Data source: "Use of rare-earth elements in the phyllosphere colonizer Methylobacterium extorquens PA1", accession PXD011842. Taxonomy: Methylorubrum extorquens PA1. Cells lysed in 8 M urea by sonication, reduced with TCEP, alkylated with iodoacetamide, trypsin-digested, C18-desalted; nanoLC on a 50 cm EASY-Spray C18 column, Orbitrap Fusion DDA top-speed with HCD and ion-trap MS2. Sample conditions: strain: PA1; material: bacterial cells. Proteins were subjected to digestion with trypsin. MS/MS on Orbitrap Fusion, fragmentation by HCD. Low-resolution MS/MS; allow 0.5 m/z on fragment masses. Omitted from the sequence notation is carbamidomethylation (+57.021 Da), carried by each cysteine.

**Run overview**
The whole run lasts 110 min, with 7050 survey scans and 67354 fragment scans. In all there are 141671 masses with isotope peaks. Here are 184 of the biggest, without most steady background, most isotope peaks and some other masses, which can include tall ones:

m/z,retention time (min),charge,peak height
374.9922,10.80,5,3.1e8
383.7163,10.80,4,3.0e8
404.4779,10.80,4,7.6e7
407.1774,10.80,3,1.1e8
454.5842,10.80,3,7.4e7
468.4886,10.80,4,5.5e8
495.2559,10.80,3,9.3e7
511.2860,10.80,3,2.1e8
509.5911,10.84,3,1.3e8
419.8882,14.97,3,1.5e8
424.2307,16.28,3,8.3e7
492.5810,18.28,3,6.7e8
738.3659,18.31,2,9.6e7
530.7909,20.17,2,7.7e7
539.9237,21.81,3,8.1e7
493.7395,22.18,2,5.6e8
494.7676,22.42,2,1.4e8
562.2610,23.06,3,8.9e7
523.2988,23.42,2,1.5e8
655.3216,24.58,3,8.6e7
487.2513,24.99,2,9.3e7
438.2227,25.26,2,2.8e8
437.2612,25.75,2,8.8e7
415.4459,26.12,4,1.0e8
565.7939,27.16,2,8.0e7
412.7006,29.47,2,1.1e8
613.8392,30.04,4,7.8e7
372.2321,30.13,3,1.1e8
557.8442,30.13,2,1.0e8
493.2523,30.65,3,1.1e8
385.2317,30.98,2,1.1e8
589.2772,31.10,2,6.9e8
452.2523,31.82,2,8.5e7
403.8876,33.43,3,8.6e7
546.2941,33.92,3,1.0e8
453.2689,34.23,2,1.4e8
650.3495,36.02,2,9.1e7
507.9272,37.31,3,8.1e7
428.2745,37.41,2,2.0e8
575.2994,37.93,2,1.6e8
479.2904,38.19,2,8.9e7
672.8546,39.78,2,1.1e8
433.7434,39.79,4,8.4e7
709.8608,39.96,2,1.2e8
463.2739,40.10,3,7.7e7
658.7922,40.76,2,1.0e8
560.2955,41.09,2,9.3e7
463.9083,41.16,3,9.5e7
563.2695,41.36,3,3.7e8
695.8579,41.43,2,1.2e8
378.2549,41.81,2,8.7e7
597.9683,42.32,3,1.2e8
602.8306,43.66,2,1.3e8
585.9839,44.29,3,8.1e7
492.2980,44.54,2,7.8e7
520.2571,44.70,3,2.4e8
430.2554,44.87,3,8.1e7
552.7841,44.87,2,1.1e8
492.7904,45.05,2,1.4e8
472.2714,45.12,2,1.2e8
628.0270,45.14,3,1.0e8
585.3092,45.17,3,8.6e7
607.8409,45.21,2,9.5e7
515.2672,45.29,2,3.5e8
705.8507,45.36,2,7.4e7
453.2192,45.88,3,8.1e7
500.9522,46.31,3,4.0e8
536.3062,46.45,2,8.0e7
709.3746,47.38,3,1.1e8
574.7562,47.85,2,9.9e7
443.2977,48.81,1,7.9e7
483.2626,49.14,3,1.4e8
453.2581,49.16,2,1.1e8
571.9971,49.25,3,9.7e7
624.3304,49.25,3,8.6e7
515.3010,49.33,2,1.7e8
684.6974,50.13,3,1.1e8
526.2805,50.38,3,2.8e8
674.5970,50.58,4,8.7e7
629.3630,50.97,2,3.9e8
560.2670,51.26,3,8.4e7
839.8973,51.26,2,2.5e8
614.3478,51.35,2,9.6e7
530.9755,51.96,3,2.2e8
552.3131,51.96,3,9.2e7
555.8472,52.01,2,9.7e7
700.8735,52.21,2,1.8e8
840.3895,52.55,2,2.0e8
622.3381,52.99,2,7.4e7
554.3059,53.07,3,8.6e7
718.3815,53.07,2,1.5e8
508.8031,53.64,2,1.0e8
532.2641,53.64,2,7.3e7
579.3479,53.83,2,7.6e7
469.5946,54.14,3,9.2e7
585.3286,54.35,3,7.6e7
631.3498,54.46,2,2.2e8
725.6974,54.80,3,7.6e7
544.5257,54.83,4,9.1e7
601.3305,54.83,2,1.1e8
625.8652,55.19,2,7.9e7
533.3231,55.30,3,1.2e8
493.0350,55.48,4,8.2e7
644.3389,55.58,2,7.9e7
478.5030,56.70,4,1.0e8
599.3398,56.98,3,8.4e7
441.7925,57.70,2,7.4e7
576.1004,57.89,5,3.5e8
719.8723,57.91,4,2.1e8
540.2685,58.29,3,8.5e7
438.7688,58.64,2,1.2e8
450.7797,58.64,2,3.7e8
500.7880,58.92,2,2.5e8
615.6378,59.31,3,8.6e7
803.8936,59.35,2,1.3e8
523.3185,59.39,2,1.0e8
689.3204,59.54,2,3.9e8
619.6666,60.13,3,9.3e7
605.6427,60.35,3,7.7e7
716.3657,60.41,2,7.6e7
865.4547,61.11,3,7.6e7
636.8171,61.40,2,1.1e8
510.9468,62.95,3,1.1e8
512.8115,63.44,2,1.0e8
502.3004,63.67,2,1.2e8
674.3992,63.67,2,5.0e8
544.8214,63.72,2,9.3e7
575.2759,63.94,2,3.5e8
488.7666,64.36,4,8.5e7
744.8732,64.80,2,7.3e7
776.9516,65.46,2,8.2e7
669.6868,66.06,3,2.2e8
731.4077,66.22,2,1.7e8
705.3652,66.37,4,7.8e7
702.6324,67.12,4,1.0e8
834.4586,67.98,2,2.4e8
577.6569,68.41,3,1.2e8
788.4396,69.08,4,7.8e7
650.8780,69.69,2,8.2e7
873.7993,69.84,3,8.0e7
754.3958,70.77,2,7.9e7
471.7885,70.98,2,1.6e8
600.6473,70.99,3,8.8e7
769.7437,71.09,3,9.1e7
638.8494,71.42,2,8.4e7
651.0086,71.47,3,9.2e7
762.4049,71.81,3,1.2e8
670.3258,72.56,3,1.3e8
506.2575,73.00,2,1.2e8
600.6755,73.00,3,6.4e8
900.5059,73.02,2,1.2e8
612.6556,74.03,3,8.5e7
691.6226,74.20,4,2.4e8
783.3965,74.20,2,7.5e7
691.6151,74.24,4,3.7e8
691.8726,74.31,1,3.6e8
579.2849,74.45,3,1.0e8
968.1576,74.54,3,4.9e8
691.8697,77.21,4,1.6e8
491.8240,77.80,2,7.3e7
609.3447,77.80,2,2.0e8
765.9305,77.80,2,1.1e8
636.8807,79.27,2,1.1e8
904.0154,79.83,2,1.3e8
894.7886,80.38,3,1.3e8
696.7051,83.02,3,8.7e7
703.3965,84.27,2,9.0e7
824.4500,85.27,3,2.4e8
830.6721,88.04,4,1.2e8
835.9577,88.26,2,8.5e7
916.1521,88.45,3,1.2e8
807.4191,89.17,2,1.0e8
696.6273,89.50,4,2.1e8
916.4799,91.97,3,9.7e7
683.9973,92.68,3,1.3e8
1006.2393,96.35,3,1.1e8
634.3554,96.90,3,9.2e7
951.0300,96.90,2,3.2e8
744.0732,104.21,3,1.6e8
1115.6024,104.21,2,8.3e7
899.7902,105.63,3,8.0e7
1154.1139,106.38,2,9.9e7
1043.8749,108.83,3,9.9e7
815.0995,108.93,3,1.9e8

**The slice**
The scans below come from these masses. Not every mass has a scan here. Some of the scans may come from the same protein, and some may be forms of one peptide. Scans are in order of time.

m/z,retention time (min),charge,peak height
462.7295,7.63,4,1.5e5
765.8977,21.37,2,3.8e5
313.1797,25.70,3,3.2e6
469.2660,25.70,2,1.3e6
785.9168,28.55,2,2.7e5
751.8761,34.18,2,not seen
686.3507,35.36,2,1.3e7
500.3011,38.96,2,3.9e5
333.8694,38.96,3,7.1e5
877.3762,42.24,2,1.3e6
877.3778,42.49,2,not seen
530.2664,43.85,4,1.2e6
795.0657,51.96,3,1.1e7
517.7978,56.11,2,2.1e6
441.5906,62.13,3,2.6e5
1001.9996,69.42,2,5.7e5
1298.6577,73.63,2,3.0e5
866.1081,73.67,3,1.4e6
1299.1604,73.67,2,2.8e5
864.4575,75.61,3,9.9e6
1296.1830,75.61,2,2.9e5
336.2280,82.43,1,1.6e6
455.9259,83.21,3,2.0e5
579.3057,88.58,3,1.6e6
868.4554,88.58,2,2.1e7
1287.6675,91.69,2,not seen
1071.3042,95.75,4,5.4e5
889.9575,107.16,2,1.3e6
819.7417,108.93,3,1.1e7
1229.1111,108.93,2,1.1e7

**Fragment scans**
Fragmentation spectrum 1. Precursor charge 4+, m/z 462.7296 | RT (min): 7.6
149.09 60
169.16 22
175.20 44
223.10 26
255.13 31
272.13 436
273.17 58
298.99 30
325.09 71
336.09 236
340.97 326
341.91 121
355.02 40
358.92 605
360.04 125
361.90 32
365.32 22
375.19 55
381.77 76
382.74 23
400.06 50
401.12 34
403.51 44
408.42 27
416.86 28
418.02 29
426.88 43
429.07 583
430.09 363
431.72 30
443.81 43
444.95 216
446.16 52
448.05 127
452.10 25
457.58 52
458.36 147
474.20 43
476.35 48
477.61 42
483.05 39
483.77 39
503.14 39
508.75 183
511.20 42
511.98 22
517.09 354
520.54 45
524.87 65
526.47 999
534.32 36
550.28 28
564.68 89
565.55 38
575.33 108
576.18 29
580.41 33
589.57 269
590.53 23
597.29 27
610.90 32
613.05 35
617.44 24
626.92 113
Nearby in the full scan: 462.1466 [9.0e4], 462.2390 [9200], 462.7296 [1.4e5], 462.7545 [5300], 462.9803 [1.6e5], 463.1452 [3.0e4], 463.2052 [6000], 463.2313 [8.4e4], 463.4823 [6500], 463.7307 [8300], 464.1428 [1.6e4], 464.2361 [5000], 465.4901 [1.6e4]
Peak identities: 175.20 (y1 +R) | 272.13 (y2 +P) | 336.09 (y6(2+)) | 508.75 (y16(3+)) | 169.16 (b2 +[Gln->pyro-Glu]-QG) | 325.09 (b3 +R) | 589.57 (b13(2+)) | 526.47 (b17(3+)) | 575.33 (b7-H2O)
Proposed sequence: [Gln->pyro-Glu]-QGRPGGGRGQGGEGRGEPR
Estimated confidence: 99%
Not ruled out: none found
From: DEAD-box ATP-dependent RNA helicase RhpA (Mchl_2794, B7KPP7, Methylorubrum extorquens)

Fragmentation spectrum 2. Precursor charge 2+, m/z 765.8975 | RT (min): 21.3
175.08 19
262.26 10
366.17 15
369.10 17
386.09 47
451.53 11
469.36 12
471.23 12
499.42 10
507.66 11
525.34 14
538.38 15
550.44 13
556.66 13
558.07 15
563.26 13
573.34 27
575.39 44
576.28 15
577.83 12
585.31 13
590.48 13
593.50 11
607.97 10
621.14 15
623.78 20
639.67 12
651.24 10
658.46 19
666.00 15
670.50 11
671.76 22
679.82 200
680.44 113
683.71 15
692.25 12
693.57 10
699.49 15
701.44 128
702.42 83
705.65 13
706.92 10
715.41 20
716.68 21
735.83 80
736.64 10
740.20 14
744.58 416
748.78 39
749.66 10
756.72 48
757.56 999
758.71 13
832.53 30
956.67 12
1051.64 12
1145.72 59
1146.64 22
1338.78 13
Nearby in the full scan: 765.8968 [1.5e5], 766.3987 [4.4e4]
Peak identities: 575.39 (y5) | 832.53 (y7 +KE) | 1145.72 (y10 +PSE) | 573.34 (y10(2+)) | 679.82 (y12(2+) +GR) | 386.09 (b3 +[Carbamyl]-EGR) | 576.28 (y5 isotope) | 1146.64 (y10 isotope)
Proposed sequence: [Carbamyl]-EGRPSEKETLVSR
Estimated confidence: 80%
Not ruled out: none found
From: Polyribonucleotide nucleotidyltransferase (pnp, A9W8P8, Methylorubrum extorquens), if the peptide is right

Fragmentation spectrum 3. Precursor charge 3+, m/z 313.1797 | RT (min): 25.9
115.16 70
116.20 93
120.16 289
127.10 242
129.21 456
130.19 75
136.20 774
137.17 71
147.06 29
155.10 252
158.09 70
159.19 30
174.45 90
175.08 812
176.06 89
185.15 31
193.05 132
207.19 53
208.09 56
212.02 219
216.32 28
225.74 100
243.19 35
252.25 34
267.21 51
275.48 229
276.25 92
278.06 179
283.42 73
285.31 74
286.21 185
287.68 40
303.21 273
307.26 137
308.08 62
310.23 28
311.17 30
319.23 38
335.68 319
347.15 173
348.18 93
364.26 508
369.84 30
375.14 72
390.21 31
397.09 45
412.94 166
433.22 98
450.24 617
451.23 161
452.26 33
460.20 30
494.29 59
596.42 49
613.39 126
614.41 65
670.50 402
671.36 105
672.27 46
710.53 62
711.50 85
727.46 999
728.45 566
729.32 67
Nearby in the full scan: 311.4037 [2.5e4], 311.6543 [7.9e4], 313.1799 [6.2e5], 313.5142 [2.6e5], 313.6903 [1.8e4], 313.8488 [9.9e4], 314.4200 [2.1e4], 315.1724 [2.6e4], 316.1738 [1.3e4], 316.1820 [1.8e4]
Peak identities: 175.08 (y1 +R) | 303.21 (y2 +K) | 450.24 (y3 +F) | 225.74 (y3(2+)) | 613.39 (y4 +Y) | 670.50 (y5 +G) | 335.68 (y5(2+)) | 727.46 (y6 +G) | 364.26 (y6(2+)) | 412.94 (y7(2+) +P) | 286.21 (y2-NH3) | 433.22 (y3-NH3) | 120.16 (immonium F) | 136.20 (immonium Y) | 451.23 (y3 isotope) | 614.41 (y4 isotope) | 671.36 (y5 isotope) | 728.45 (y6 isotope)
Proposed sequence: IPGGYFKR
Estimated confidence: 99%
Not ruled out: none found
From: Polyribonucleotide nucleotidyltransferase (pnp, A9W8P8, Methylorubrum extorquens)

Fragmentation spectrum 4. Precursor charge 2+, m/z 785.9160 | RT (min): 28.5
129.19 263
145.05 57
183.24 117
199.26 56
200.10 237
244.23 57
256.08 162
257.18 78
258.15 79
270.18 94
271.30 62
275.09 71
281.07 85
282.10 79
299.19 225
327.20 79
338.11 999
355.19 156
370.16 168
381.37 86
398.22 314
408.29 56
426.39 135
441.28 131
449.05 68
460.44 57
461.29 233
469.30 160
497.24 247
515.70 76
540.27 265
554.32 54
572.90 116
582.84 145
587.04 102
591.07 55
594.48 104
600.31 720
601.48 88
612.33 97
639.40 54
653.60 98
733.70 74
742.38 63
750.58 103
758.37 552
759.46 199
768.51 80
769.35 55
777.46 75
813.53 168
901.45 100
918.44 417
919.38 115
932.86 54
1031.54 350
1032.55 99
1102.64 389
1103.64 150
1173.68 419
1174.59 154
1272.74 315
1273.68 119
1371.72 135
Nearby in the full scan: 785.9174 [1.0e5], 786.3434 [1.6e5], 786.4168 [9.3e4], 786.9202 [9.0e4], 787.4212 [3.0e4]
Peak identities: 275.09 (y2 +QK) | 461.29 (y4 +GE) | 758.37 (y7 +PAE) | 918.44 (y8 +C) | 1031.54 (y9 +L) | 1102.64 (y10 +A) | 1173.68 (y11 +A) | 1272.74 (y12 +V) | 1371.72 (y13 +V) | 750.58 (y14(2+) +K) | 200.10 (b2 +AK) | 299.19 (b3 +V) | 398.22 (b4 +V) | 469.30 (b5 +A) | 540.27 (b6 +A) | 653.60 (b7 +L) | 813.53 (b8 +C) | 129.19 (y1-H2O) | 258.15 (y2-NH3) | 901.45 (y8-NH3) | 183.24 (b2-NH3) | 281.07 (b3-H2O) | 381.37 (b4-NH3) | 441.28 (a5) | 759.46 (y7 isotope) | 919.38 (y8 isotope) | 1032.55 (y9 isotope) | 1103.64 (y10 isotope) | 1174.59 (y11 isotope) | 1273.68 (y12 isotope)
Proposed sequence: AKVVAALCPAEGEQK
Estimated confidence: 99%
Not ruled out: none found
From: Polyribonucleotide nucleotidyltransferase (pnp, A9W8P8, Methylorubrum extorquens)

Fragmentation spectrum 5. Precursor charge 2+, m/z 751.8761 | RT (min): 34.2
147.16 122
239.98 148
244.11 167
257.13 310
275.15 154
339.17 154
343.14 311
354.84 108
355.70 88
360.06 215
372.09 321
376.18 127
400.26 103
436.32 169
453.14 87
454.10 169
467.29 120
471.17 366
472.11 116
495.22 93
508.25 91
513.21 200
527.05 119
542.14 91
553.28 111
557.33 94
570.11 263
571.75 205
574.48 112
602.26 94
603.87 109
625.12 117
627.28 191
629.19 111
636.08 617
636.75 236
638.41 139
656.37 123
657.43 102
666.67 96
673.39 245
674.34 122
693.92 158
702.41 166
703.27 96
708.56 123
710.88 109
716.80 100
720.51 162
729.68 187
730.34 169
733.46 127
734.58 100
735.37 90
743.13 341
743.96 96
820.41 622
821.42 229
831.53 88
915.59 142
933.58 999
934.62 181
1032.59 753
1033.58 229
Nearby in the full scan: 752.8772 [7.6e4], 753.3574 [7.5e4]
Peak identities: 147.16 (y1 +K) | 275.15 (y3 +GA) | 376.18 (y4 +T) | 513.21 (y5 +H) | 673.39 (y6 +C) | 820.41 (y7 +F) | 933.58 (y8 +I) | 467.29 (y8(2+)) | 1032.59 (y9 +V) | 702.41 (y12(2+) +DQQ) | 343.14 (b3 +VDQ) | 471.17 (b4 +Q) | 570.11 (b5 +V) | 257.13 (y3-H2O) | 636.08 (y11-H2O(2+)) | 453.14 (b4-H2O) | 454.10 (b4-NH3) | 553.28 (b5-NH3) | 743.13 (parent-H2O(2+)) | 472.11 (b4 isotope) | 674.34 (y6 isotope) | 821.42 (y7 isotope) | 934.62 (y8 isotope) | 1033.58 (y9 isotope)
Proposed sequence: VDQQVIFCHTGAK
Estimated confidence: 99%
Not ruled out: none found
From: DEAD-box ATP-dependent RNA helicase RhpA (Mchl_2794, B7KPP7, Methylorubrum extorquens)

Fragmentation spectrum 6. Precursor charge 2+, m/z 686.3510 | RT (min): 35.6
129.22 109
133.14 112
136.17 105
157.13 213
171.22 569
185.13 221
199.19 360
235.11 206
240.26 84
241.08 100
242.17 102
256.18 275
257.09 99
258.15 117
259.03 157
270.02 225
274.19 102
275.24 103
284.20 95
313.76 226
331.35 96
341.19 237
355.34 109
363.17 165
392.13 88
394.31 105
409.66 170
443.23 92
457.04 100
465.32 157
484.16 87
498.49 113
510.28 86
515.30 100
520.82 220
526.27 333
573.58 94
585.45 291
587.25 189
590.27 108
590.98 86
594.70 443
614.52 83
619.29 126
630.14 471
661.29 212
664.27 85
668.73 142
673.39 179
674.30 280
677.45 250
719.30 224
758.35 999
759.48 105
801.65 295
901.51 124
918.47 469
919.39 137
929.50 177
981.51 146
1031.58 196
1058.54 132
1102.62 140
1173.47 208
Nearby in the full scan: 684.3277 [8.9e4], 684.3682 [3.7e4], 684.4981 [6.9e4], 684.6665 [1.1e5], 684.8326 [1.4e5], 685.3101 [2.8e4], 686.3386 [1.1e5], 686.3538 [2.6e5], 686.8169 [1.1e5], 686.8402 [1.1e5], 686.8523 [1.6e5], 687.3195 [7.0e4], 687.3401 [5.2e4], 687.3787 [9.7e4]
Compared with scan 4, the neutral mass is about 199.13 Da lighter. Shared peaks include scan 4's y2, y7, y8, y9, y10 and y11. Moved by the same mass: that scan's b4 to 199.19 (b2 here), b5 to 270.02 (b3 here), b6 to 341.19 (b4 here).
Peak identities: 275.24 (y2 +QK) | 590.27 (y5 +EGE) | 661.29 (y6 +A) | 331.35 (y6(2+)) | 758.35 (y7 +P) | 918.47 (y8 +C) | 1031.58 (y9 +L) | 1102.62 (y10 +A) | 1173.47 (y11 +A) | 587.25 (y11(2+)) | 199.19 (b2 +VV) | 270.02 (b3 +A) | 341.19 (b4 +A) | 258.15 (y2-NH3) | 443.23 (y4-H2O) | 171.22 (a2) | 242.17 (a3) | 677.45 (parent-H2O(2+)) | 759.48 (y7 isotope) | 919.39 (y8 isotope)
Proposed sequence: VVAALCPAEGEQK
Estimated confidence: 99%
Not ruled out: none found
From: Polyribonucleotide nucleotidyltransferase (pnp, A9W8P8, Methylorubrum extorquens)

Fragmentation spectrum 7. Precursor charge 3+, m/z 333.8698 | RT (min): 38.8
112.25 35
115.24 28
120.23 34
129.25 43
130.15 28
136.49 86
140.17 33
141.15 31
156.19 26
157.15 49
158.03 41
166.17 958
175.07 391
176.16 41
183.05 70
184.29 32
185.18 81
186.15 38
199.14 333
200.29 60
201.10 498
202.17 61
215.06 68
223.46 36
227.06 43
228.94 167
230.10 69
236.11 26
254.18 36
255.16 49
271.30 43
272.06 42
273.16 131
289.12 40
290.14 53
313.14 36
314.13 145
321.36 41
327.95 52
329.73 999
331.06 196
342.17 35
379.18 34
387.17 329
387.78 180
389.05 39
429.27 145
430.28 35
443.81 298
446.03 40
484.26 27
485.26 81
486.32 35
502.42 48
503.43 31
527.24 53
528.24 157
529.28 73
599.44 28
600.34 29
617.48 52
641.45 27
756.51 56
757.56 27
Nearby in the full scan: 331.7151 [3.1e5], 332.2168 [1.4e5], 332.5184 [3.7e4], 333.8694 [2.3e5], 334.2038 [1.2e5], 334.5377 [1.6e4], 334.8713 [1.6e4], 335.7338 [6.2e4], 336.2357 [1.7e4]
Peak identities: 175.07 (y1 +R) | 331.06 (y2 +R) | 166.17 (y2(2+)) | 273.16 (y4(2+) +VD) | 329.73 (y5(2+) +L) | 387.17 (y6(2+) +D) | 443.81 (y7(2+) +I) | 227.06 (b2 +LI) | 342.17 (b3 +D) | 429.27 (y3-NH3) | 528.24 (y4-NH3) | 199.14 (a2) | 314.13 (a3 or y2-NH3) | 430.28 (y3-NH3 isotope) | 529.28 (y4-NH3 isotope)
Proposed sequence: LIDLVDRR
Estimated confidence: 99%
Not ruled out: none found
From: DEAD-box ATP-dependent RNA helicase RhpA (Mchl_2794, B7KPP7, Methylorubrum extorquens)

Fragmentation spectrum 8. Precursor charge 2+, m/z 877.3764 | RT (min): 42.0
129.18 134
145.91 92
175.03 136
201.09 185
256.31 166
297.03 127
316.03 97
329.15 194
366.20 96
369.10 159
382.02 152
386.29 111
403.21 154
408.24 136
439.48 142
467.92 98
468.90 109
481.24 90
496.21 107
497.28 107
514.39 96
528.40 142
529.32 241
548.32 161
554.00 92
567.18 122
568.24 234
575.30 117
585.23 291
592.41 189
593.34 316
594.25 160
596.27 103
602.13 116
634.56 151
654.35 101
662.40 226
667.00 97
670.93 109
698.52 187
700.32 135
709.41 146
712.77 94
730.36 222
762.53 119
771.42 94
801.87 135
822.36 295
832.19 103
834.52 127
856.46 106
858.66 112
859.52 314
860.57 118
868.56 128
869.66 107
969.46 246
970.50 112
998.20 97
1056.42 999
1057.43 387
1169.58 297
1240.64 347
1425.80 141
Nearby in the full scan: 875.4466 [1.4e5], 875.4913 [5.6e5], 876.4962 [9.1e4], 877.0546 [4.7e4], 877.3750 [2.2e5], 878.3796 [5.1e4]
Peak identities: 548.32 (y4) | 662.40 (y5 +N) | 822.36 (y6 +C) | 969.46 (y7 +F) | 1056.42 (y8 +S) | 1169.58 (y9 +I) | 1240.64 (y10 +A) | 1425.80 (y12 +GQ) | 129.18 (b2 +AG) | 329.15 (b4 +AE) | 386.29 (b5 +G) | 514.39 (b6 +Q) | 698.52 (b8 +AI) | 496.21 (b6-H2O) | 497.28 (b6-NH3) | 568.24 (b7-NH3) | 585.23 (b7 or y9(2+)) | 868.56 (parent-H2O(2+)) | 970.50 (y7 isotope) | 1057.43 (y8 isotope)
Proposed sequence: AGAEGQAISFCNDEER
Estimated confidence: 99%
Not ruled out: none found
From: DEAD-box ATP-dependent RNA helicase RhpA (Mchl_2794, B7KPP7, Methylorubrum extorquens)

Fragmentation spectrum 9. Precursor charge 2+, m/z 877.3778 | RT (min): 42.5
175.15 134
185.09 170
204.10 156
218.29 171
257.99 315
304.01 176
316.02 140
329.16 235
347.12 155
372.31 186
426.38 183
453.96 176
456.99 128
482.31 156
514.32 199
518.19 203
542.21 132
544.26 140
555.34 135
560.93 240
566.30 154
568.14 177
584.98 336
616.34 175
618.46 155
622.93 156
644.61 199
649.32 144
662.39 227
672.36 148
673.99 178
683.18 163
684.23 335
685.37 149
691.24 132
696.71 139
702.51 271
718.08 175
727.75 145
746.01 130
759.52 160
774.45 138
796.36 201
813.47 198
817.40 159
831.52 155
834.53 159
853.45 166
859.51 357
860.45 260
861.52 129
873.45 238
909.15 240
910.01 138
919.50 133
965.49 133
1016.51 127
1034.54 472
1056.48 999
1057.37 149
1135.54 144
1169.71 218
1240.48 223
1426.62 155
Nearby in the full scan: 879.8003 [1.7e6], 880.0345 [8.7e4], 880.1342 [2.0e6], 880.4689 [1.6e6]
The same precursor as scan 8 and at about the same time. Recurring here: scan 8's b4, b6, y5, y8, y9 and y10.
Peak identities: 175.15 (y1 +R) | 304.01 (y2 +E) | 662.39 (y5 +NDE) | 1056.48 (y8 +SFC) | 1169.71 (y9 +I) | 1240.48 (y10 +A) | 813.47 (y14(2+)) | 329.16 (b4) | 514.32 (b6 +GQ) | 568.14 (b7-NH3) | 584.98 (b7 or y9(2+)) | 1057.37 (y8 isotope)
Proposed sequence: AGAEGQAISFCNDEER
Estimated confidence: 99%
Not ruled out: none found
From: DEAD-box ATP-dependent RNA helicase RhpA (Mchl_2794, B7KPP7, Methylorubrum extorquens)

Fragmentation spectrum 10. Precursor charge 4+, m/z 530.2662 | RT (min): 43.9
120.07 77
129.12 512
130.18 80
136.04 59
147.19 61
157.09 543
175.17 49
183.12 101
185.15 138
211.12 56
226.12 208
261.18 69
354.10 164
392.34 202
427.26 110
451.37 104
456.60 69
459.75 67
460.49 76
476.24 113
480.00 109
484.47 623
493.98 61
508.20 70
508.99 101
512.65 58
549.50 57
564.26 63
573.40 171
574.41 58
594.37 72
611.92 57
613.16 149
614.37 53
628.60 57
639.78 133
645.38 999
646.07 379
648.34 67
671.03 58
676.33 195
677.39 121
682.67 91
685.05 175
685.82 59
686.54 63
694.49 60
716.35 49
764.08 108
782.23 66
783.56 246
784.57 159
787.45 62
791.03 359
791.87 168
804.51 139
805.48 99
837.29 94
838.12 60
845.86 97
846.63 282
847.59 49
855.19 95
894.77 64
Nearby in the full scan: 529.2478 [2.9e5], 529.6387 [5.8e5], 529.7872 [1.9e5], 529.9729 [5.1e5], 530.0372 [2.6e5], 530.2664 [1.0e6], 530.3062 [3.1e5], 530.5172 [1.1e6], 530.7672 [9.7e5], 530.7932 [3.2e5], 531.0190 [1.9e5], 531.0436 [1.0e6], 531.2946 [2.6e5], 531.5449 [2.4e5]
Peak identities: no assignments
Proposed sequence: no reliable match

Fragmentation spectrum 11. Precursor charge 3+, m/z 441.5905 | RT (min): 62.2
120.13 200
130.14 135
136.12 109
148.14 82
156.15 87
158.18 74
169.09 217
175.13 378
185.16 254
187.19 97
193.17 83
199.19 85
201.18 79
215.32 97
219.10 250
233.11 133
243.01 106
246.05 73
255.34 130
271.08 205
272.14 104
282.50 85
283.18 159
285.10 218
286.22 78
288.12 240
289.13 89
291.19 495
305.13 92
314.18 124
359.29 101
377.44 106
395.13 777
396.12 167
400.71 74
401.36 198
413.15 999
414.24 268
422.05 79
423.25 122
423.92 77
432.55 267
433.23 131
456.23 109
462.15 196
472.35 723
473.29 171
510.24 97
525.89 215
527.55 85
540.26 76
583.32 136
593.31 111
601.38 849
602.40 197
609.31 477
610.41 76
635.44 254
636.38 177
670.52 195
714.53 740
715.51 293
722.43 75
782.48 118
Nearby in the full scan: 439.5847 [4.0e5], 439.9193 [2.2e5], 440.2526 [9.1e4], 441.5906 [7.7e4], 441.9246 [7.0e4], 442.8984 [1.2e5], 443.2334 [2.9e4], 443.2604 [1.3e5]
Peak identities: 175.13 (y1 +R) | 288.12 (y2 +I) | 401.36 (y3 +I) | 201.18 (y3(2+)) | 472.35 (y4 +A) | 601.38 (y5 +E) | 714.53 (y6 +I) | 593.31 (y10(2+)) | 285.10 (b2 +HF) | 413.15 (b3 +Q) | 510.24 (b4 +P) | 609.31 (b5 +V) | 305.13 (b5(2+)) | 722.43 (b6 +I) | 158.18 (y1-NH3) | 395.13 (b3-H2O) | 120.13 (immonium F) | 396.12 (b3-H2O isotope) | 414.24 (b3 isotope) | 473.29 (y4 isotope) | 602.40 (y5 isotope) | 610.41 (b5 isotope) | 715.51 (y6 isotope)
Proposed sequence: HFQPVIEAIIR
Estimated confidence: 99%
Not ruled out: none found
From: Polyribonucleotide nucleotidyltransferase (pnp, A9W8P8, Methylorubrum extorquens)

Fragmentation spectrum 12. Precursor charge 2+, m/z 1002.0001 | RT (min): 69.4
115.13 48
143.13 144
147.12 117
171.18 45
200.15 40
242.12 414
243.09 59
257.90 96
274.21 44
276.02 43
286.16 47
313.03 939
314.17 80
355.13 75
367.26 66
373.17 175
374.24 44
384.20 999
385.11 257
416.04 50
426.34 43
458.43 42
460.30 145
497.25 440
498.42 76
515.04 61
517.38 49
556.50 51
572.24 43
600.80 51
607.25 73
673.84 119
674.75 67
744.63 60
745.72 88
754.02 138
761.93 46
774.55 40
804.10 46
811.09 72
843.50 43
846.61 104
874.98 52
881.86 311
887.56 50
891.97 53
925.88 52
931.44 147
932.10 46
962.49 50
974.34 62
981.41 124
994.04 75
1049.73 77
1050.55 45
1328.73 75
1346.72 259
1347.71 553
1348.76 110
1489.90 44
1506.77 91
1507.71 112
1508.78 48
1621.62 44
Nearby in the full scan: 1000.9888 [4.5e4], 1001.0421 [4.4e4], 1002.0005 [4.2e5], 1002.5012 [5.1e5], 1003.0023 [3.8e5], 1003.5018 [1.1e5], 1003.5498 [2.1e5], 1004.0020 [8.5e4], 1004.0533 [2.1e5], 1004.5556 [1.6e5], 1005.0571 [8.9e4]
Peak identities: 147.12 (y1 +K) | 276.02 (y2 +E) | 373.17 (y3 +P) | 460.30 (y4 +S) | 607.25 (y5 +F) | 1346.72 (y12) | 673.84 (y12(2+)) | 1506.77 (y13 +C) | 754.02 (y13(2+)) | 881.86 (y16(2+) +AAL) | 931.44 (y17(2+) +V) | 143.13 (b1 +[Carbamyl]-V) | 242.12 (b2 +V) | 313.03 (b3 +A) | 384.20 (b4 +A) | 497.25 (b5 +L) | 355.13 (y3-H2O) | 974.34 (y8-H2O) | 1328.73 (y12-H2O) | 115.13 (a1) | 374.24 (y3 isotope) | 385.11 (b4 isotope) | 498.42 (b5 isotope)
Proposed sequence: [Carbamyl]-VVAALCPAEGEQKFSPEK
Estimated confidence: 90%
Not ruled out: none found
From: Polyribonucleotide nucleotidyltransferase (pnp, A9W8P8, Methylorubrum extorquens)

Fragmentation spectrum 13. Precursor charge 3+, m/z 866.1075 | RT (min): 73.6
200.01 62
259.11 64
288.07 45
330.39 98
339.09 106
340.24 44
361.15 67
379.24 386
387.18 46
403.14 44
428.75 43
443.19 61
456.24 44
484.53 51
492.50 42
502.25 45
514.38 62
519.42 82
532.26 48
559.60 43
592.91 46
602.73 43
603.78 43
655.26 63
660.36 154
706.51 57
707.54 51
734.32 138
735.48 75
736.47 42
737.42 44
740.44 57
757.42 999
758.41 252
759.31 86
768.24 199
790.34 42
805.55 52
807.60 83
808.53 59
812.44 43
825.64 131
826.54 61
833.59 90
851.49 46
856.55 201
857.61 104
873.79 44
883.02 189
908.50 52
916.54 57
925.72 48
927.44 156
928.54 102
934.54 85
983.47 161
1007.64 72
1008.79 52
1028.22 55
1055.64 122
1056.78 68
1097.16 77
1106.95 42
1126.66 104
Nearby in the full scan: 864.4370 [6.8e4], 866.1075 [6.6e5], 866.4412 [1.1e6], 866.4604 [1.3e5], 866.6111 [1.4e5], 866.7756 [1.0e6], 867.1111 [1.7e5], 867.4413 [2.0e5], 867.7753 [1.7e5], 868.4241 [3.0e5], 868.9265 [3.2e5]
Peak identities: 660.36 (y6) | 757.42 (y7 +P) | 379.24 (y7(2+)) | 856.55 (y8 +V) | 927.44 (y9 +A) | 1055.64 (y10 +Q) | 1126.66 (y11 +A) | 514.38 (b5) | 734.32 (b7 +GY) | 833.59 (b8 +V) | 934.54 (b9 +T) | 740.44 (y7-NH3) | 916.54 (b9-H2O) | 735.48 (b7 isotope) | 758.41 (y7 isotope) | 857.61 (y8 isotope) | 928.54 (y9 isotope) | 1056.78 (y10 isotope)
Proposed sequence: ALEEAGYVTPTPIQAQAVPPAMEGR
Estimated confidence: 99%
Not ruled out: none found
From: DEAD-box ATP-dependent RNA helicase RhpA (Mchl_2794, B7KPP7, Methylorubrum extorquens)

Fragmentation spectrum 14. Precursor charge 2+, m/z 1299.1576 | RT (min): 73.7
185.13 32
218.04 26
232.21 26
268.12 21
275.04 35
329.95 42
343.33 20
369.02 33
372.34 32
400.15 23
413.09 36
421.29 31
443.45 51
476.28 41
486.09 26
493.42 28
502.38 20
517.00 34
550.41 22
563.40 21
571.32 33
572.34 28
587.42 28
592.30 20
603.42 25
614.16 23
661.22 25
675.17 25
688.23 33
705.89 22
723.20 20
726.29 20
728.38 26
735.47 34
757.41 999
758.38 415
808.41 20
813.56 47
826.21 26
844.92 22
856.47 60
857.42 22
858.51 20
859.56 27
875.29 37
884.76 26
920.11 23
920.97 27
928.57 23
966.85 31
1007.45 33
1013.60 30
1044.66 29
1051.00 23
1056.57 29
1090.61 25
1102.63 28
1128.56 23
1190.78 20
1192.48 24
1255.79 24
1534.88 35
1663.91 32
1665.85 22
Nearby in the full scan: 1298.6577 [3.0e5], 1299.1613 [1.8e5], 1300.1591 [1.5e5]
Peak identities: 232.21 (y2 +GR) | 563.40 (y5 +AME) | 757.41 (y7 +PP) | 856.47 (y8 +V) | 1056.57 (y10 +Q[Deamidated]A) | 1255.79 (y12 +QA) | 1663.91 (y16) | 185.13 (b2 +AL) | 571.32 (b6) | 1013.60 (b10-H2O) | 758.38 (y7 isotope) | 857.42 (y8 isotope)
Proposed sequence: ALEEAGYVTPTPIQAQ[Deamidated]AVPPAMEGR
Estimated confidence: 25%
Not ruled out: ALEEAGYVTPTPIQAQAVPPAMEGR with an M+1 precursor (prob. 25%)
A deamidated peptide is hard to tell from a heavier isotope of the unmodified one.
From: DEAD-box ATP-dependent RNA helicase RhpA (Mchl_2794, B7KPP7, Methylorubrum extorquens), if the peptide is right

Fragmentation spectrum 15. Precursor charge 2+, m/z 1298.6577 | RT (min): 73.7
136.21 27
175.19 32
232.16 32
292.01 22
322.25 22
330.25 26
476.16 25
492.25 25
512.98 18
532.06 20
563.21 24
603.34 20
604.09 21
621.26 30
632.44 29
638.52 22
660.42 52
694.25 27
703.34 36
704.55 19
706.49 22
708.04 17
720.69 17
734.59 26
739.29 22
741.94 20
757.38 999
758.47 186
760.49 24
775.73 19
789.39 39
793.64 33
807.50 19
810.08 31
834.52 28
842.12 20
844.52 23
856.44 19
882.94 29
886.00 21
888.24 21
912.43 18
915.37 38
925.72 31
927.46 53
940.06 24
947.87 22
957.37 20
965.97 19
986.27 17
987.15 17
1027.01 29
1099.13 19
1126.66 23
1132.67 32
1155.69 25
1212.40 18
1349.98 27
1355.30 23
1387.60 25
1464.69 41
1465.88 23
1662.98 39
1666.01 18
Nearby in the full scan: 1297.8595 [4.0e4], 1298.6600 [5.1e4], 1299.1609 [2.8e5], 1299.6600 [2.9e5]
Same neutral mass as scan 13, in a different charge state and at about the same time. The peaks in common include that scan's b7, y6, y7, y8, y9 and y11.
Peak identities: 175.19 (y1 +R) | 232.16 (y2 +G) | 492.25 (y4 +ME) | 563.21 (y5 +A) | 660.42 (y6 +P) | 757.38 (y7 +P) | 856.44 (y8 +V) | 927.46 (y9 +A) | 1126.66 (y11 +AQ) | 1464.69 (y14 +PIQ) | 1662.98 (y16 +PT) | 734.59 (b7) | 1132.67 (b11) | 739.29 (y7-H2O) | 706.49 (a7) | 136.21 (immonium Y) | 758.47 (y7 isotope) | 1465.88 (y14 isotope)
Proposed sequence: ALEEAGYVTPTPIQAQAVPPAMEGR
Estimated confidence: 99%
Not ruled out: none found
From: DEAD-box ATP-dependent RNA helicase RhpA (Mchl_2794, B7KPP7, Methylorubrum extorquens)

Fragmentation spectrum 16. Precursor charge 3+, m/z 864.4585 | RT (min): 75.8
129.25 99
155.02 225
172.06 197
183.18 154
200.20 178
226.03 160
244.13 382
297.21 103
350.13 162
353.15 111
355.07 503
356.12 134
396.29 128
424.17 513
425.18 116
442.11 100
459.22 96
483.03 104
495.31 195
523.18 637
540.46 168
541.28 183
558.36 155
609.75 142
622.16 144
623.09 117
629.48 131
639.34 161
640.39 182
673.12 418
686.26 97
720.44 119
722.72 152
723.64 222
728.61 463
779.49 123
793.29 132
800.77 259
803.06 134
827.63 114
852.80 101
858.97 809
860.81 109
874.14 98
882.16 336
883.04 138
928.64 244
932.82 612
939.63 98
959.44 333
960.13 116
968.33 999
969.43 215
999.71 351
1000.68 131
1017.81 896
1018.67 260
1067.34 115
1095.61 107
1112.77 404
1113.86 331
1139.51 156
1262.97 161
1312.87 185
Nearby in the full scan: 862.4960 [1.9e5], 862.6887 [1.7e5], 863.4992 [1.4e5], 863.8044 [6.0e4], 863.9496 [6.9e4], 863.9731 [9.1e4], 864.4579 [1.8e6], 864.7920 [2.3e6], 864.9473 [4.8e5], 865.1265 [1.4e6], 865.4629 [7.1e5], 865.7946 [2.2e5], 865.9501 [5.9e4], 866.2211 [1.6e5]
Peak identities: 244.13 (y2 +PK) | 629.48 (y6) | 728.61 (y7 +V) | 827.63 (y8 +V) | 928.64 (y9 +T) | 999.71 (y10 +A) | 1112.77 (y11 +L) | 1312.87 (y13 +TV) | 800.77 (y16(2+) +GET) | 882.16 (y17(2+) +Y) | 968.33 (y19(2+) +AT) | 1067.34 (y21(2+) +VV) | 1139.51 (y23(2+) +GS) | 200.20 (b2 +QA) | 459.22 (b5 +DGS) | 129.25 (y1-H2O) | 183.18 (b2-NH3) | 297.21 (b3-H2O) | 541.28 (b6-NH3) | 639.34 (b7-H2O) | 874.14 (b18-H2O(2+)) | 558.36 (b6 or y5) | 640.39 (b13(2+) or b7-NH3) | 932.82 (y18(2+) or b19(2+)) | 1017.81 (y20(2+) or b21(2+)) | 1000.68 (y10 isotope) | 1113.86 (y11 isotope)
Proposed sequence: QADGSVVATYGETTVLATVVAGKEPK
Estimated confidence: 99%
Not ruled out: none found
From: Polyribonucleotide nucleotidyltransferase (pnp, A9W8P8, Methylorubrum extorquens)

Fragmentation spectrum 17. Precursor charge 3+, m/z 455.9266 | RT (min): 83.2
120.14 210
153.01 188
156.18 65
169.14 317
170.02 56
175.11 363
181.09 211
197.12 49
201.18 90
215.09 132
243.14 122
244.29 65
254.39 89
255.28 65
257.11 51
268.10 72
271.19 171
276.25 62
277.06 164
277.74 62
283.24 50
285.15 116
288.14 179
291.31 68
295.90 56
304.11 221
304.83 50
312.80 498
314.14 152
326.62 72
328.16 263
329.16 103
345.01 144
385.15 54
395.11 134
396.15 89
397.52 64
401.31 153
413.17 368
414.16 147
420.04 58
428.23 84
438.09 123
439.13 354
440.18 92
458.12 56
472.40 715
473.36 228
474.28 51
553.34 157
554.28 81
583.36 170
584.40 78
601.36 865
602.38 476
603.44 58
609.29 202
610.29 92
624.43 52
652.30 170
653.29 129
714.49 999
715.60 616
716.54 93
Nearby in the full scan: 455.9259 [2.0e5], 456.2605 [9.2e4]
Relative to scan 11, this peptide measures about 43.01 Da heavier. The peaks in common include scan 11's y1, y2, y3, y3(2+), y4, y5 and y6. Moved by the same mass, divided by the ion's charge: that scan's b2 to 328.16, b4 to 553.34, b5 to 652.30, b5(2+) to 326.62.
Peak identities: 175.11 (y1 +R) | 288.14 (y2 +I) | 401.31 (y3 +I) | 201.18 (y3(2+)) | 472.40 (y4 +A) | 601.36 (y5 +E) | 714.49 (y6 +I) | 181.09 (b1 +[Carbamyl]-H) | 328.16 (b2 +F) | 553.34 (b4 +QP) | 277.06 (b4(2+)) | 652.30 (b5 +V) | 326.62 (b5(2+)) | 271.19 (y2-NH3) | 153.01 (a1) | 428.23 (a3) | 120.14 (immonium F) | 473.36 (y4 isotope)
Proposed sequence: [Carbamyl]-HFQPVIEAIIR
Estimated confidence: 50%
Not ruled out: none found
From: Polyribonucleotide nucleotidyltransferase (pnp, A9W8P8, Methylorubrum extorquens), if the peptide is right

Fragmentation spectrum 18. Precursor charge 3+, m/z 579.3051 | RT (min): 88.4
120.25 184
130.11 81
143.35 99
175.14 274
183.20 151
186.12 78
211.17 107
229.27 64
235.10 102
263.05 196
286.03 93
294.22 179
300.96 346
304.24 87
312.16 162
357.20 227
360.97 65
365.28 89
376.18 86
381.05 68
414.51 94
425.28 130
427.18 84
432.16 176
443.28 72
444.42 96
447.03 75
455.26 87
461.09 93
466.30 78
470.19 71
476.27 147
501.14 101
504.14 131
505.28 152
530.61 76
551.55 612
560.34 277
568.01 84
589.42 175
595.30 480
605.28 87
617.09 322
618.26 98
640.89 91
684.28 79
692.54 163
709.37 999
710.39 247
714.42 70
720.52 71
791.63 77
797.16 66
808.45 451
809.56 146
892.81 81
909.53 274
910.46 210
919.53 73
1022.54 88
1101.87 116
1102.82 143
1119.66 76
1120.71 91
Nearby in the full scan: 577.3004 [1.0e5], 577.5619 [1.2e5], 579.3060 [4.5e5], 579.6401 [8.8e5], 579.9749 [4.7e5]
Peak identities: 175.14 (y1 +R) | 304.24 (y2 +E) | 432.16 (y3 +Q) | 595.30 (y4 +Y) | 709.37 (y5 +N) | 808.45 (y6 +V) | 909.53 (y7 +T) | 455.26 (y7(2+)) | 1022.54 (y8 +L) | 1119.66 (y9 +P) | 560.34 (y9(2+)) | 617.09 (y10(2+) +L) | 357.20 (b4) | 504.14 (b5 +F) | 714.42 (b7 +LP) | 414.51 (b8(2+) +L) | 551.55 (y9-H2O(2+)) | 505.28 (b10-H2O(2+)) | 476.27 (a5) | 120.25 (immonium F) | 710.39 (y5 isotope) | 809.56 (y6 isotope)
Proposed sequence: AGIDFLPLTVNYQER
Estimated confidence: 99%
Not ruled out: none found
From: Polyribonucleotide nucleotidyltransferase (pnp, A9W8P8, Methylorubrum extorquens)

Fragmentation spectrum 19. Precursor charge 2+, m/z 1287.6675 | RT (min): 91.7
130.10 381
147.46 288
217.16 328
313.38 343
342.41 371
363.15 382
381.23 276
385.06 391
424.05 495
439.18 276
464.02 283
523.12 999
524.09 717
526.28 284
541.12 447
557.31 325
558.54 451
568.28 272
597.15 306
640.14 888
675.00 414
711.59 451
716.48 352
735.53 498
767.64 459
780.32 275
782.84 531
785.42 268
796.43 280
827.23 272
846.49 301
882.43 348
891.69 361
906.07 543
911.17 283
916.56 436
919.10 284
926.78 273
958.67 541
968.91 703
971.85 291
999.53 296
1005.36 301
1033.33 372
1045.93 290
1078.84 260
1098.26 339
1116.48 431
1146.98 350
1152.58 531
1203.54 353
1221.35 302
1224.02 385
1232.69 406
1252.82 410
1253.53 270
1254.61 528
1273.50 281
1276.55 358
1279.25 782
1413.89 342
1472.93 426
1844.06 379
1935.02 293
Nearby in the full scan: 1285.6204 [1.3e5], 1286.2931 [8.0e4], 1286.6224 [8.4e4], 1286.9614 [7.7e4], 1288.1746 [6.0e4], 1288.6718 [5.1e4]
Relative to scan 16, the neutral mass is about 17.03 Da lighter. The peaks in common include scan 16's y8, y10 and y17(2+).
Peak identities: 147.46 (y1 +K) | 558.54 (y5) | 827.23 (y8 +VVA) | 999.53 (y10 +AT) | 1413.89 (y14) | 882.43 (y17(2+) +YGE) | 1935.02 (y19 +AT) | 541.12 (b6) | 640.14 (b7 +V) | 424.05 (b5-H2O) | 523.12 (b6-H2O)
Proposed sequence: [Gln->pyro-Glu]-QADGSVVATYGETTVLATVVAGKEPK
Estimated confidence: 90%
Not ruled out: none found
From: Polyribonucleotide nucleotidyltransferase (pnp, A9W8P8, Methylorubrum extorquens)

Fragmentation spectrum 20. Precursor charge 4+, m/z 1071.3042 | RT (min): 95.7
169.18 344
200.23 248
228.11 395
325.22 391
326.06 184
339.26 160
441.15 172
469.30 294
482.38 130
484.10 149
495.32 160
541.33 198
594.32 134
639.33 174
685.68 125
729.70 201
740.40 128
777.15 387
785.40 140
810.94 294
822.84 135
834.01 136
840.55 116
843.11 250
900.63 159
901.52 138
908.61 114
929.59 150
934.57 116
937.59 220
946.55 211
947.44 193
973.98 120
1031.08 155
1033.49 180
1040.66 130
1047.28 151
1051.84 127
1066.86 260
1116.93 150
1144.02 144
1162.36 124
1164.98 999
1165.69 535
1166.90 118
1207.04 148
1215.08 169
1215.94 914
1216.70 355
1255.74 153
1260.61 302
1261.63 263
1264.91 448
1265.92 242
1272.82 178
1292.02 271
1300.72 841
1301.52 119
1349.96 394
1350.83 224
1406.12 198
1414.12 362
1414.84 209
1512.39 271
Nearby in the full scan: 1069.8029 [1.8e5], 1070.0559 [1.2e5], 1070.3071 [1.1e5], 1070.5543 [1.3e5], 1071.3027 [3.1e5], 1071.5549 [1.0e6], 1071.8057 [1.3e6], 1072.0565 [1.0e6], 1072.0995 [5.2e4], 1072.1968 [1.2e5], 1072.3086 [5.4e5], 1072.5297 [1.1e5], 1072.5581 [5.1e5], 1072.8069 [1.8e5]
Peak identities: 1031.08 (y18(2+)) | 1164.98 (y21(2+) +PVA) | 777.15 (y21(3+)) | 1215.08 (y22(2+) +T) | 1264.91 (y23(2+) +V) | 1349.96 (y25(2+) +VA) | 1414.12 (y26(2+) +Q) | 228.11 (b2 +NI) | 469.30 (b5 +AGL) | 946.55 (b9) | 1260.61 (b12 +LSN) | 1162.36 (b23(2+)) | 495.32 (y5-H2O) | 1255.74 (y23-H2O(2+)) | 339.26 (b4-NH3) | 200.23 (a2 or y2-H2O) | 1261.63 (b12 isotope)
Proposed sequence: NIAGLADQYLSNPVQVAVTPVATTAERVDQQVIFCHTGAK
Estimated confidence: 90%
Not ruled out: none found
From: DEAD-box ATP-dependent RNA helicase RhpA (Mchl_2794, B7KPP7, Methylorubrum extorquens)

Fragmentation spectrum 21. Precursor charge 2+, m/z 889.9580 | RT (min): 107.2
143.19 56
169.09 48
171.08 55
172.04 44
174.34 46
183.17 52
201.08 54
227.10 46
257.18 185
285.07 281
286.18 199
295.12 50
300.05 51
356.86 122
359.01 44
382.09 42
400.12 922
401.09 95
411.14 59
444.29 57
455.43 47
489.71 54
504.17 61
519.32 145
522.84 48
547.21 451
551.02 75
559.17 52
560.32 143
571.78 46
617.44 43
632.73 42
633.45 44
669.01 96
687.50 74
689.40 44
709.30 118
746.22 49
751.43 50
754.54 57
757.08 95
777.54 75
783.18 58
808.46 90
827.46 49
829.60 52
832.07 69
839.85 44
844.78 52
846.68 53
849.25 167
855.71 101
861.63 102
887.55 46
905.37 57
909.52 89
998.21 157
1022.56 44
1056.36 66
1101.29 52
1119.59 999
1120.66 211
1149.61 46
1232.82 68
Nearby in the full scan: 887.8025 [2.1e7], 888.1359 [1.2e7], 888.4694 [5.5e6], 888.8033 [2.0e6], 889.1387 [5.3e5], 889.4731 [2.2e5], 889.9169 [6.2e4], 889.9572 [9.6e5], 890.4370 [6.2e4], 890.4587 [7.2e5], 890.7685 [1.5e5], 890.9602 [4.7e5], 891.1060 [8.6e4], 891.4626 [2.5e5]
Compared with scan 18, this peptide measures about 43.01 Da heavier. Recurring here: scan 18's y5, y6, y7, y7(2+), y8, y9 and y9(2+). Shifted by that mass: that scan's b4 to 400.12, b5 to 547.21.
Peak identities: 709.30 (y5) | 808.46 (y6 +V) | 909.52 (y7 +T) | 455.43 (y7(2+)) | 1022.56 (y8 +L) | 1119.59 (y9 +P) | 560.32 (y9(2+)) | 1232.82 (y10 +L) | 285.07 (b3 +[Carbamyl]-AGI) | 400.12 (b4 +D) | 547.21 (b5 +F) | 382.09 (b4-H2O) | 257.18 (a3) | 519.32 (a5) | 401.09 (b4 isotope) | 1120.66 (y9 isotope)
Proposed sequence: [Carbamyl]-AGIDFLPLTVNYQER
Estimated confidence: 90%
Not ruled out: none found
From: Polyribonucleotide nucleotidyltransferase (pnp, A9W8P8, Methylorubrum extorquens)

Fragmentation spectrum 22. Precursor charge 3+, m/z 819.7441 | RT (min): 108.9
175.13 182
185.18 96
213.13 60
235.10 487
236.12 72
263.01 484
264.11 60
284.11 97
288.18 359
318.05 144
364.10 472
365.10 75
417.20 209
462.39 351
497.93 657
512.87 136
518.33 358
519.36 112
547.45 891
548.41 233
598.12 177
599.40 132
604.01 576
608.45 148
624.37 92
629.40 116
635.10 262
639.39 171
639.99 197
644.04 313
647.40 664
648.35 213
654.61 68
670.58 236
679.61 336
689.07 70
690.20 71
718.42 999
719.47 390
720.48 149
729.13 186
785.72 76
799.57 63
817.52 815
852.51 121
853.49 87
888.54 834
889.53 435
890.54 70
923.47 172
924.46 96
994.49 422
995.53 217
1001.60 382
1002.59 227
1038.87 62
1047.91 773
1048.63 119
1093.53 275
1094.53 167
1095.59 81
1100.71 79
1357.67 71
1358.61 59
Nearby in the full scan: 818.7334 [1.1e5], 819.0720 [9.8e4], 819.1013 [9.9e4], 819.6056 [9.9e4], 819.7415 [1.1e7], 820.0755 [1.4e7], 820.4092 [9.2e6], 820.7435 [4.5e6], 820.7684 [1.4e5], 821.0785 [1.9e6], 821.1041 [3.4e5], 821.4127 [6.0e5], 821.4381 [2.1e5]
Peak identities: 175.13 (y1 +R) | 288.18 (y2 +L) | 417.20 (y3 +E) | 518.33 (y4 +T) | 647.40 (y5 +E) | 718.42 (y6 +A) | 817.52 (y7 +V) | 888.54 (y8 +A) | 1001.60 (y9 +L) | 1100.71 (y10 +V) | 1047.91 (y20(2+)) | 263.01 (b2 +DF) | 364.10 (b3 +T) | 608.45 (b11(2+)) | 644.04 (b12(2+) +A) | 1357.67 (b13 +A) | 679.61 (b13(2+)) | 729.13 (b14(2+) +V) | 785.72 (b15(2+) +L) | 629.40 (y5-H2O) | 799.57 (y7-H2O) | 599.40 (b11-H2O(2+)) | 635.10 (b12-H2O(2+)) | 670.58 (b13-H2O(2+)) | 235.10 (a2) | 365.10 (b3 isotope) | 519.36 (y4 isotope) | 648.35 (y5 isotope) | 719.47 (y6 isotope) | 889.53 (y8 isotope) | 1002.59 (y9 isotope) | 1358.61 (b13 isotope)
Proposed sequence: DFTPPENADVEAAVLAVAETELR
Estimated confidence: 99%
Not ruled out: none found
From: Polyribonucleotide nucleotidyltransferase (pnp, A9W8P8, Methylorubrum extorquens)

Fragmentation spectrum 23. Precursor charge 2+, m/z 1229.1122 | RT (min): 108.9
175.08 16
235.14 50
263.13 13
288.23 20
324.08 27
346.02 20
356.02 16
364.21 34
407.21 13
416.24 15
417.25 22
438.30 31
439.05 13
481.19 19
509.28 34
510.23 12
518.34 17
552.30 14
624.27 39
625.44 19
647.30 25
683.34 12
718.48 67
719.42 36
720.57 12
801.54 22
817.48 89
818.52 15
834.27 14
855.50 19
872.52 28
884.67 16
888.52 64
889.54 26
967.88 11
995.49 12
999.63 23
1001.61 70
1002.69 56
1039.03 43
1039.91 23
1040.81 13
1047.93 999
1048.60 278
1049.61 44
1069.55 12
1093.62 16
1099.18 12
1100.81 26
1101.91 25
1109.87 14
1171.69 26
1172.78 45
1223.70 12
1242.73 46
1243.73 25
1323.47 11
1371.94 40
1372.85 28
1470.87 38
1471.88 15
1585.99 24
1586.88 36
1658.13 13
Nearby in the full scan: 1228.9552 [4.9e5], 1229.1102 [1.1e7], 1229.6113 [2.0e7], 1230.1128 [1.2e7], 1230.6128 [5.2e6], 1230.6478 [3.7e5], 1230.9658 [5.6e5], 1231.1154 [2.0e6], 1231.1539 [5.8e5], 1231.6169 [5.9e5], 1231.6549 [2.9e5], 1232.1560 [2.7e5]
The same neutral mass as scan 22, at another charge and at about the same time. Recurring here: that scan's y4, y5, y6, y7, y8, y9, y10 and y20(2+).
Peak identities: 288.23 (y2 +LR) | 417.25 (y3 +E) | 518.34 (y4 +T) | 647.30 (y5 +E) | 718.48 (y6 +A) | 817.48 (y7 +V) | 888.52 (y8 +A) | 1001.61 (y9 +L) | 1100.81 (y10 +V) | 1242.73 (y12 +AA) | 1371.94 (y13 +E) | 1470.87 (y14 +V) | 1585.99 (y15 +D) | 1047.93 (y20(2+)) | 263.13 (b2 +DF) | 364.21 (b3 +T) | 801.54 (b7) | 872.52 (b8 +A) | 235.14 (a2) | 719.42 (y6 isotope) | 818.52 (y7 isotope) | 889.54 (y8 isotope) | 1002.69 (y9 isotope) | 1243.73 (y12 isotope) | 1372.85 (y13 isotope) | 1471.88 (y14 isotope)
Proposed sequence: DFTPPENADVEAAVLAVAETELR
Estimated confidence: 99%
Not ruled out: none found
From: Polyribonucleotide nucleotidyltransferase (pnp, A9W8P8, Methylorubrum extorquens)

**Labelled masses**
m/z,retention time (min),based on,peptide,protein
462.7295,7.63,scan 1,[Gln->pyro-Glu]-QGRPGGGRGQGGEGRGEPR,DEAD-box ATP-dependent RNA helicase RhpA (B7KPP7)
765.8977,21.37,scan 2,[Carbamyl]-EGRPSEKETLVSR (uncertain),"pnp, if the peptide is right"
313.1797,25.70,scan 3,IPGGYFKR,pnp
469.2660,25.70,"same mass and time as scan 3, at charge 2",IPGGYFKR,pnp
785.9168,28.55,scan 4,AKVVAALCPAEGEQK,pnp
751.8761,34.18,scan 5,VDQQVIFCHTGAK,DEAD-box ATP-dependent RNA helicase RhpA (B7KPP7)
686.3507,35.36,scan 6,VVAALCPAEGEQK,pnp
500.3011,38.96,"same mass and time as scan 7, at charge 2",LIDLVDRR,DEAD-box ATP-dependent RNA helicase RhpA (B7KPP7)
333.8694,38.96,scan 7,LIDLVDRR,DEAD-box ATP-dependent RNA helicase RhpA (B7KPP7)
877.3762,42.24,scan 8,AGAEGQAISFCNDEER,DEAD-box ATP-dependent RNA helicase RhpA (B7KPP7)
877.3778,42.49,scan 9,AGAEGQAISFCNDEER,DEAD-box ATP-dependent RNA helicase RhpA (B7KPP7)
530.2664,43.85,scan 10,not assigned,-
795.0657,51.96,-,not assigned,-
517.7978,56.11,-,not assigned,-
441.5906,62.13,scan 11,HFQPVIEAIIR,pnp
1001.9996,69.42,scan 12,[Carbamyl]-VVAALCPAEGEQKFSPEK,pnp
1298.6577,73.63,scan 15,ALEEAGYVTPTPIQAQAVPPAMEGR,DEAD-box ATP-dependent RNA helicase RhpA (B7KPP7)
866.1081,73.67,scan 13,ALEEAGYVTPTPIQAQAVPPAMEGR,DEAD-box ATP-dependent RNA helicase RhpA (B7KPP7)
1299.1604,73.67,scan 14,ALEEAGYVTPTPIQAQ[Deamidated]AVPPAMEGR (only a guess),"DEAD-box ATP-dependent RNA helicase RhpA (B7KPP7), if the peptide is right"
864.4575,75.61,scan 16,QADGSVVATYGETTVLATVVAGKEPK,pnp
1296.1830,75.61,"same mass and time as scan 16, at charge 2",QADGSVVATYGETTVLATVVAGKEPK,pnp
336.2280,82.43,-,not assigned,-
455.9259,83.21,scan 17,[Carbamyl]-HFQPVIEAIIR (uncertain),"pnp, if the peptide is right"
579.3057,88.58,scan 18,AGIDFLPLTVNYQER,pnp
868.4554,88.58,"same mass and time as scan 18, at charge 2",AGIDFLPLTVNYQER,pnp
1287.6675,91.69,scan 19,[Gln->pyro-Glu]-QADGSVVATYGETTVLATVVAGKEPK,pnp
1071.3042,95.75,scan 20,NIAGLADQYLSNPVQVAVTPVATTAERVDQQVIFCHTGAK,DEAD-box ATP-dependent RNA helicase RhpA (B7KPP7)
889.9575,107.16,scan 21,[Carbamyl]-AGIDFLPLTVNYQER,pnp
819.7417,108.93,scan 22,DFTPPENADVEAAVLAVAETELR,pnp
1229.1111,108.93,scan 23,DFTPPENADVEAAVLAVAETELR,pnp

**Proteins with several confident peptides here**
- Scans 1, 5, 7, 8, 9, 13, 15 and 20: 6 peptides of DEAD-box ATP-dependent RNA helicase RhpA (Mchl_2794, B7KPP7, Methylorubrum extorquens). These scans cover residues 16-40, 136-143, 193-232, 339-354 and 408-426 of its 510 residues. Scan 14 may belong here too.
- Scans 3, 4, 6, 11, 12, 16, 18, 19, 21, 22 and 23: 8 peptides of Polyribonucleotide nucleotidyltransferase (pnp, A9W8P8, Methylorubrum extorquens). These scans cover residues 26-66, 73-80, 211-221, 232-254 and 274-293 of its 745 residues. Scans 2 and 17 may belong here too.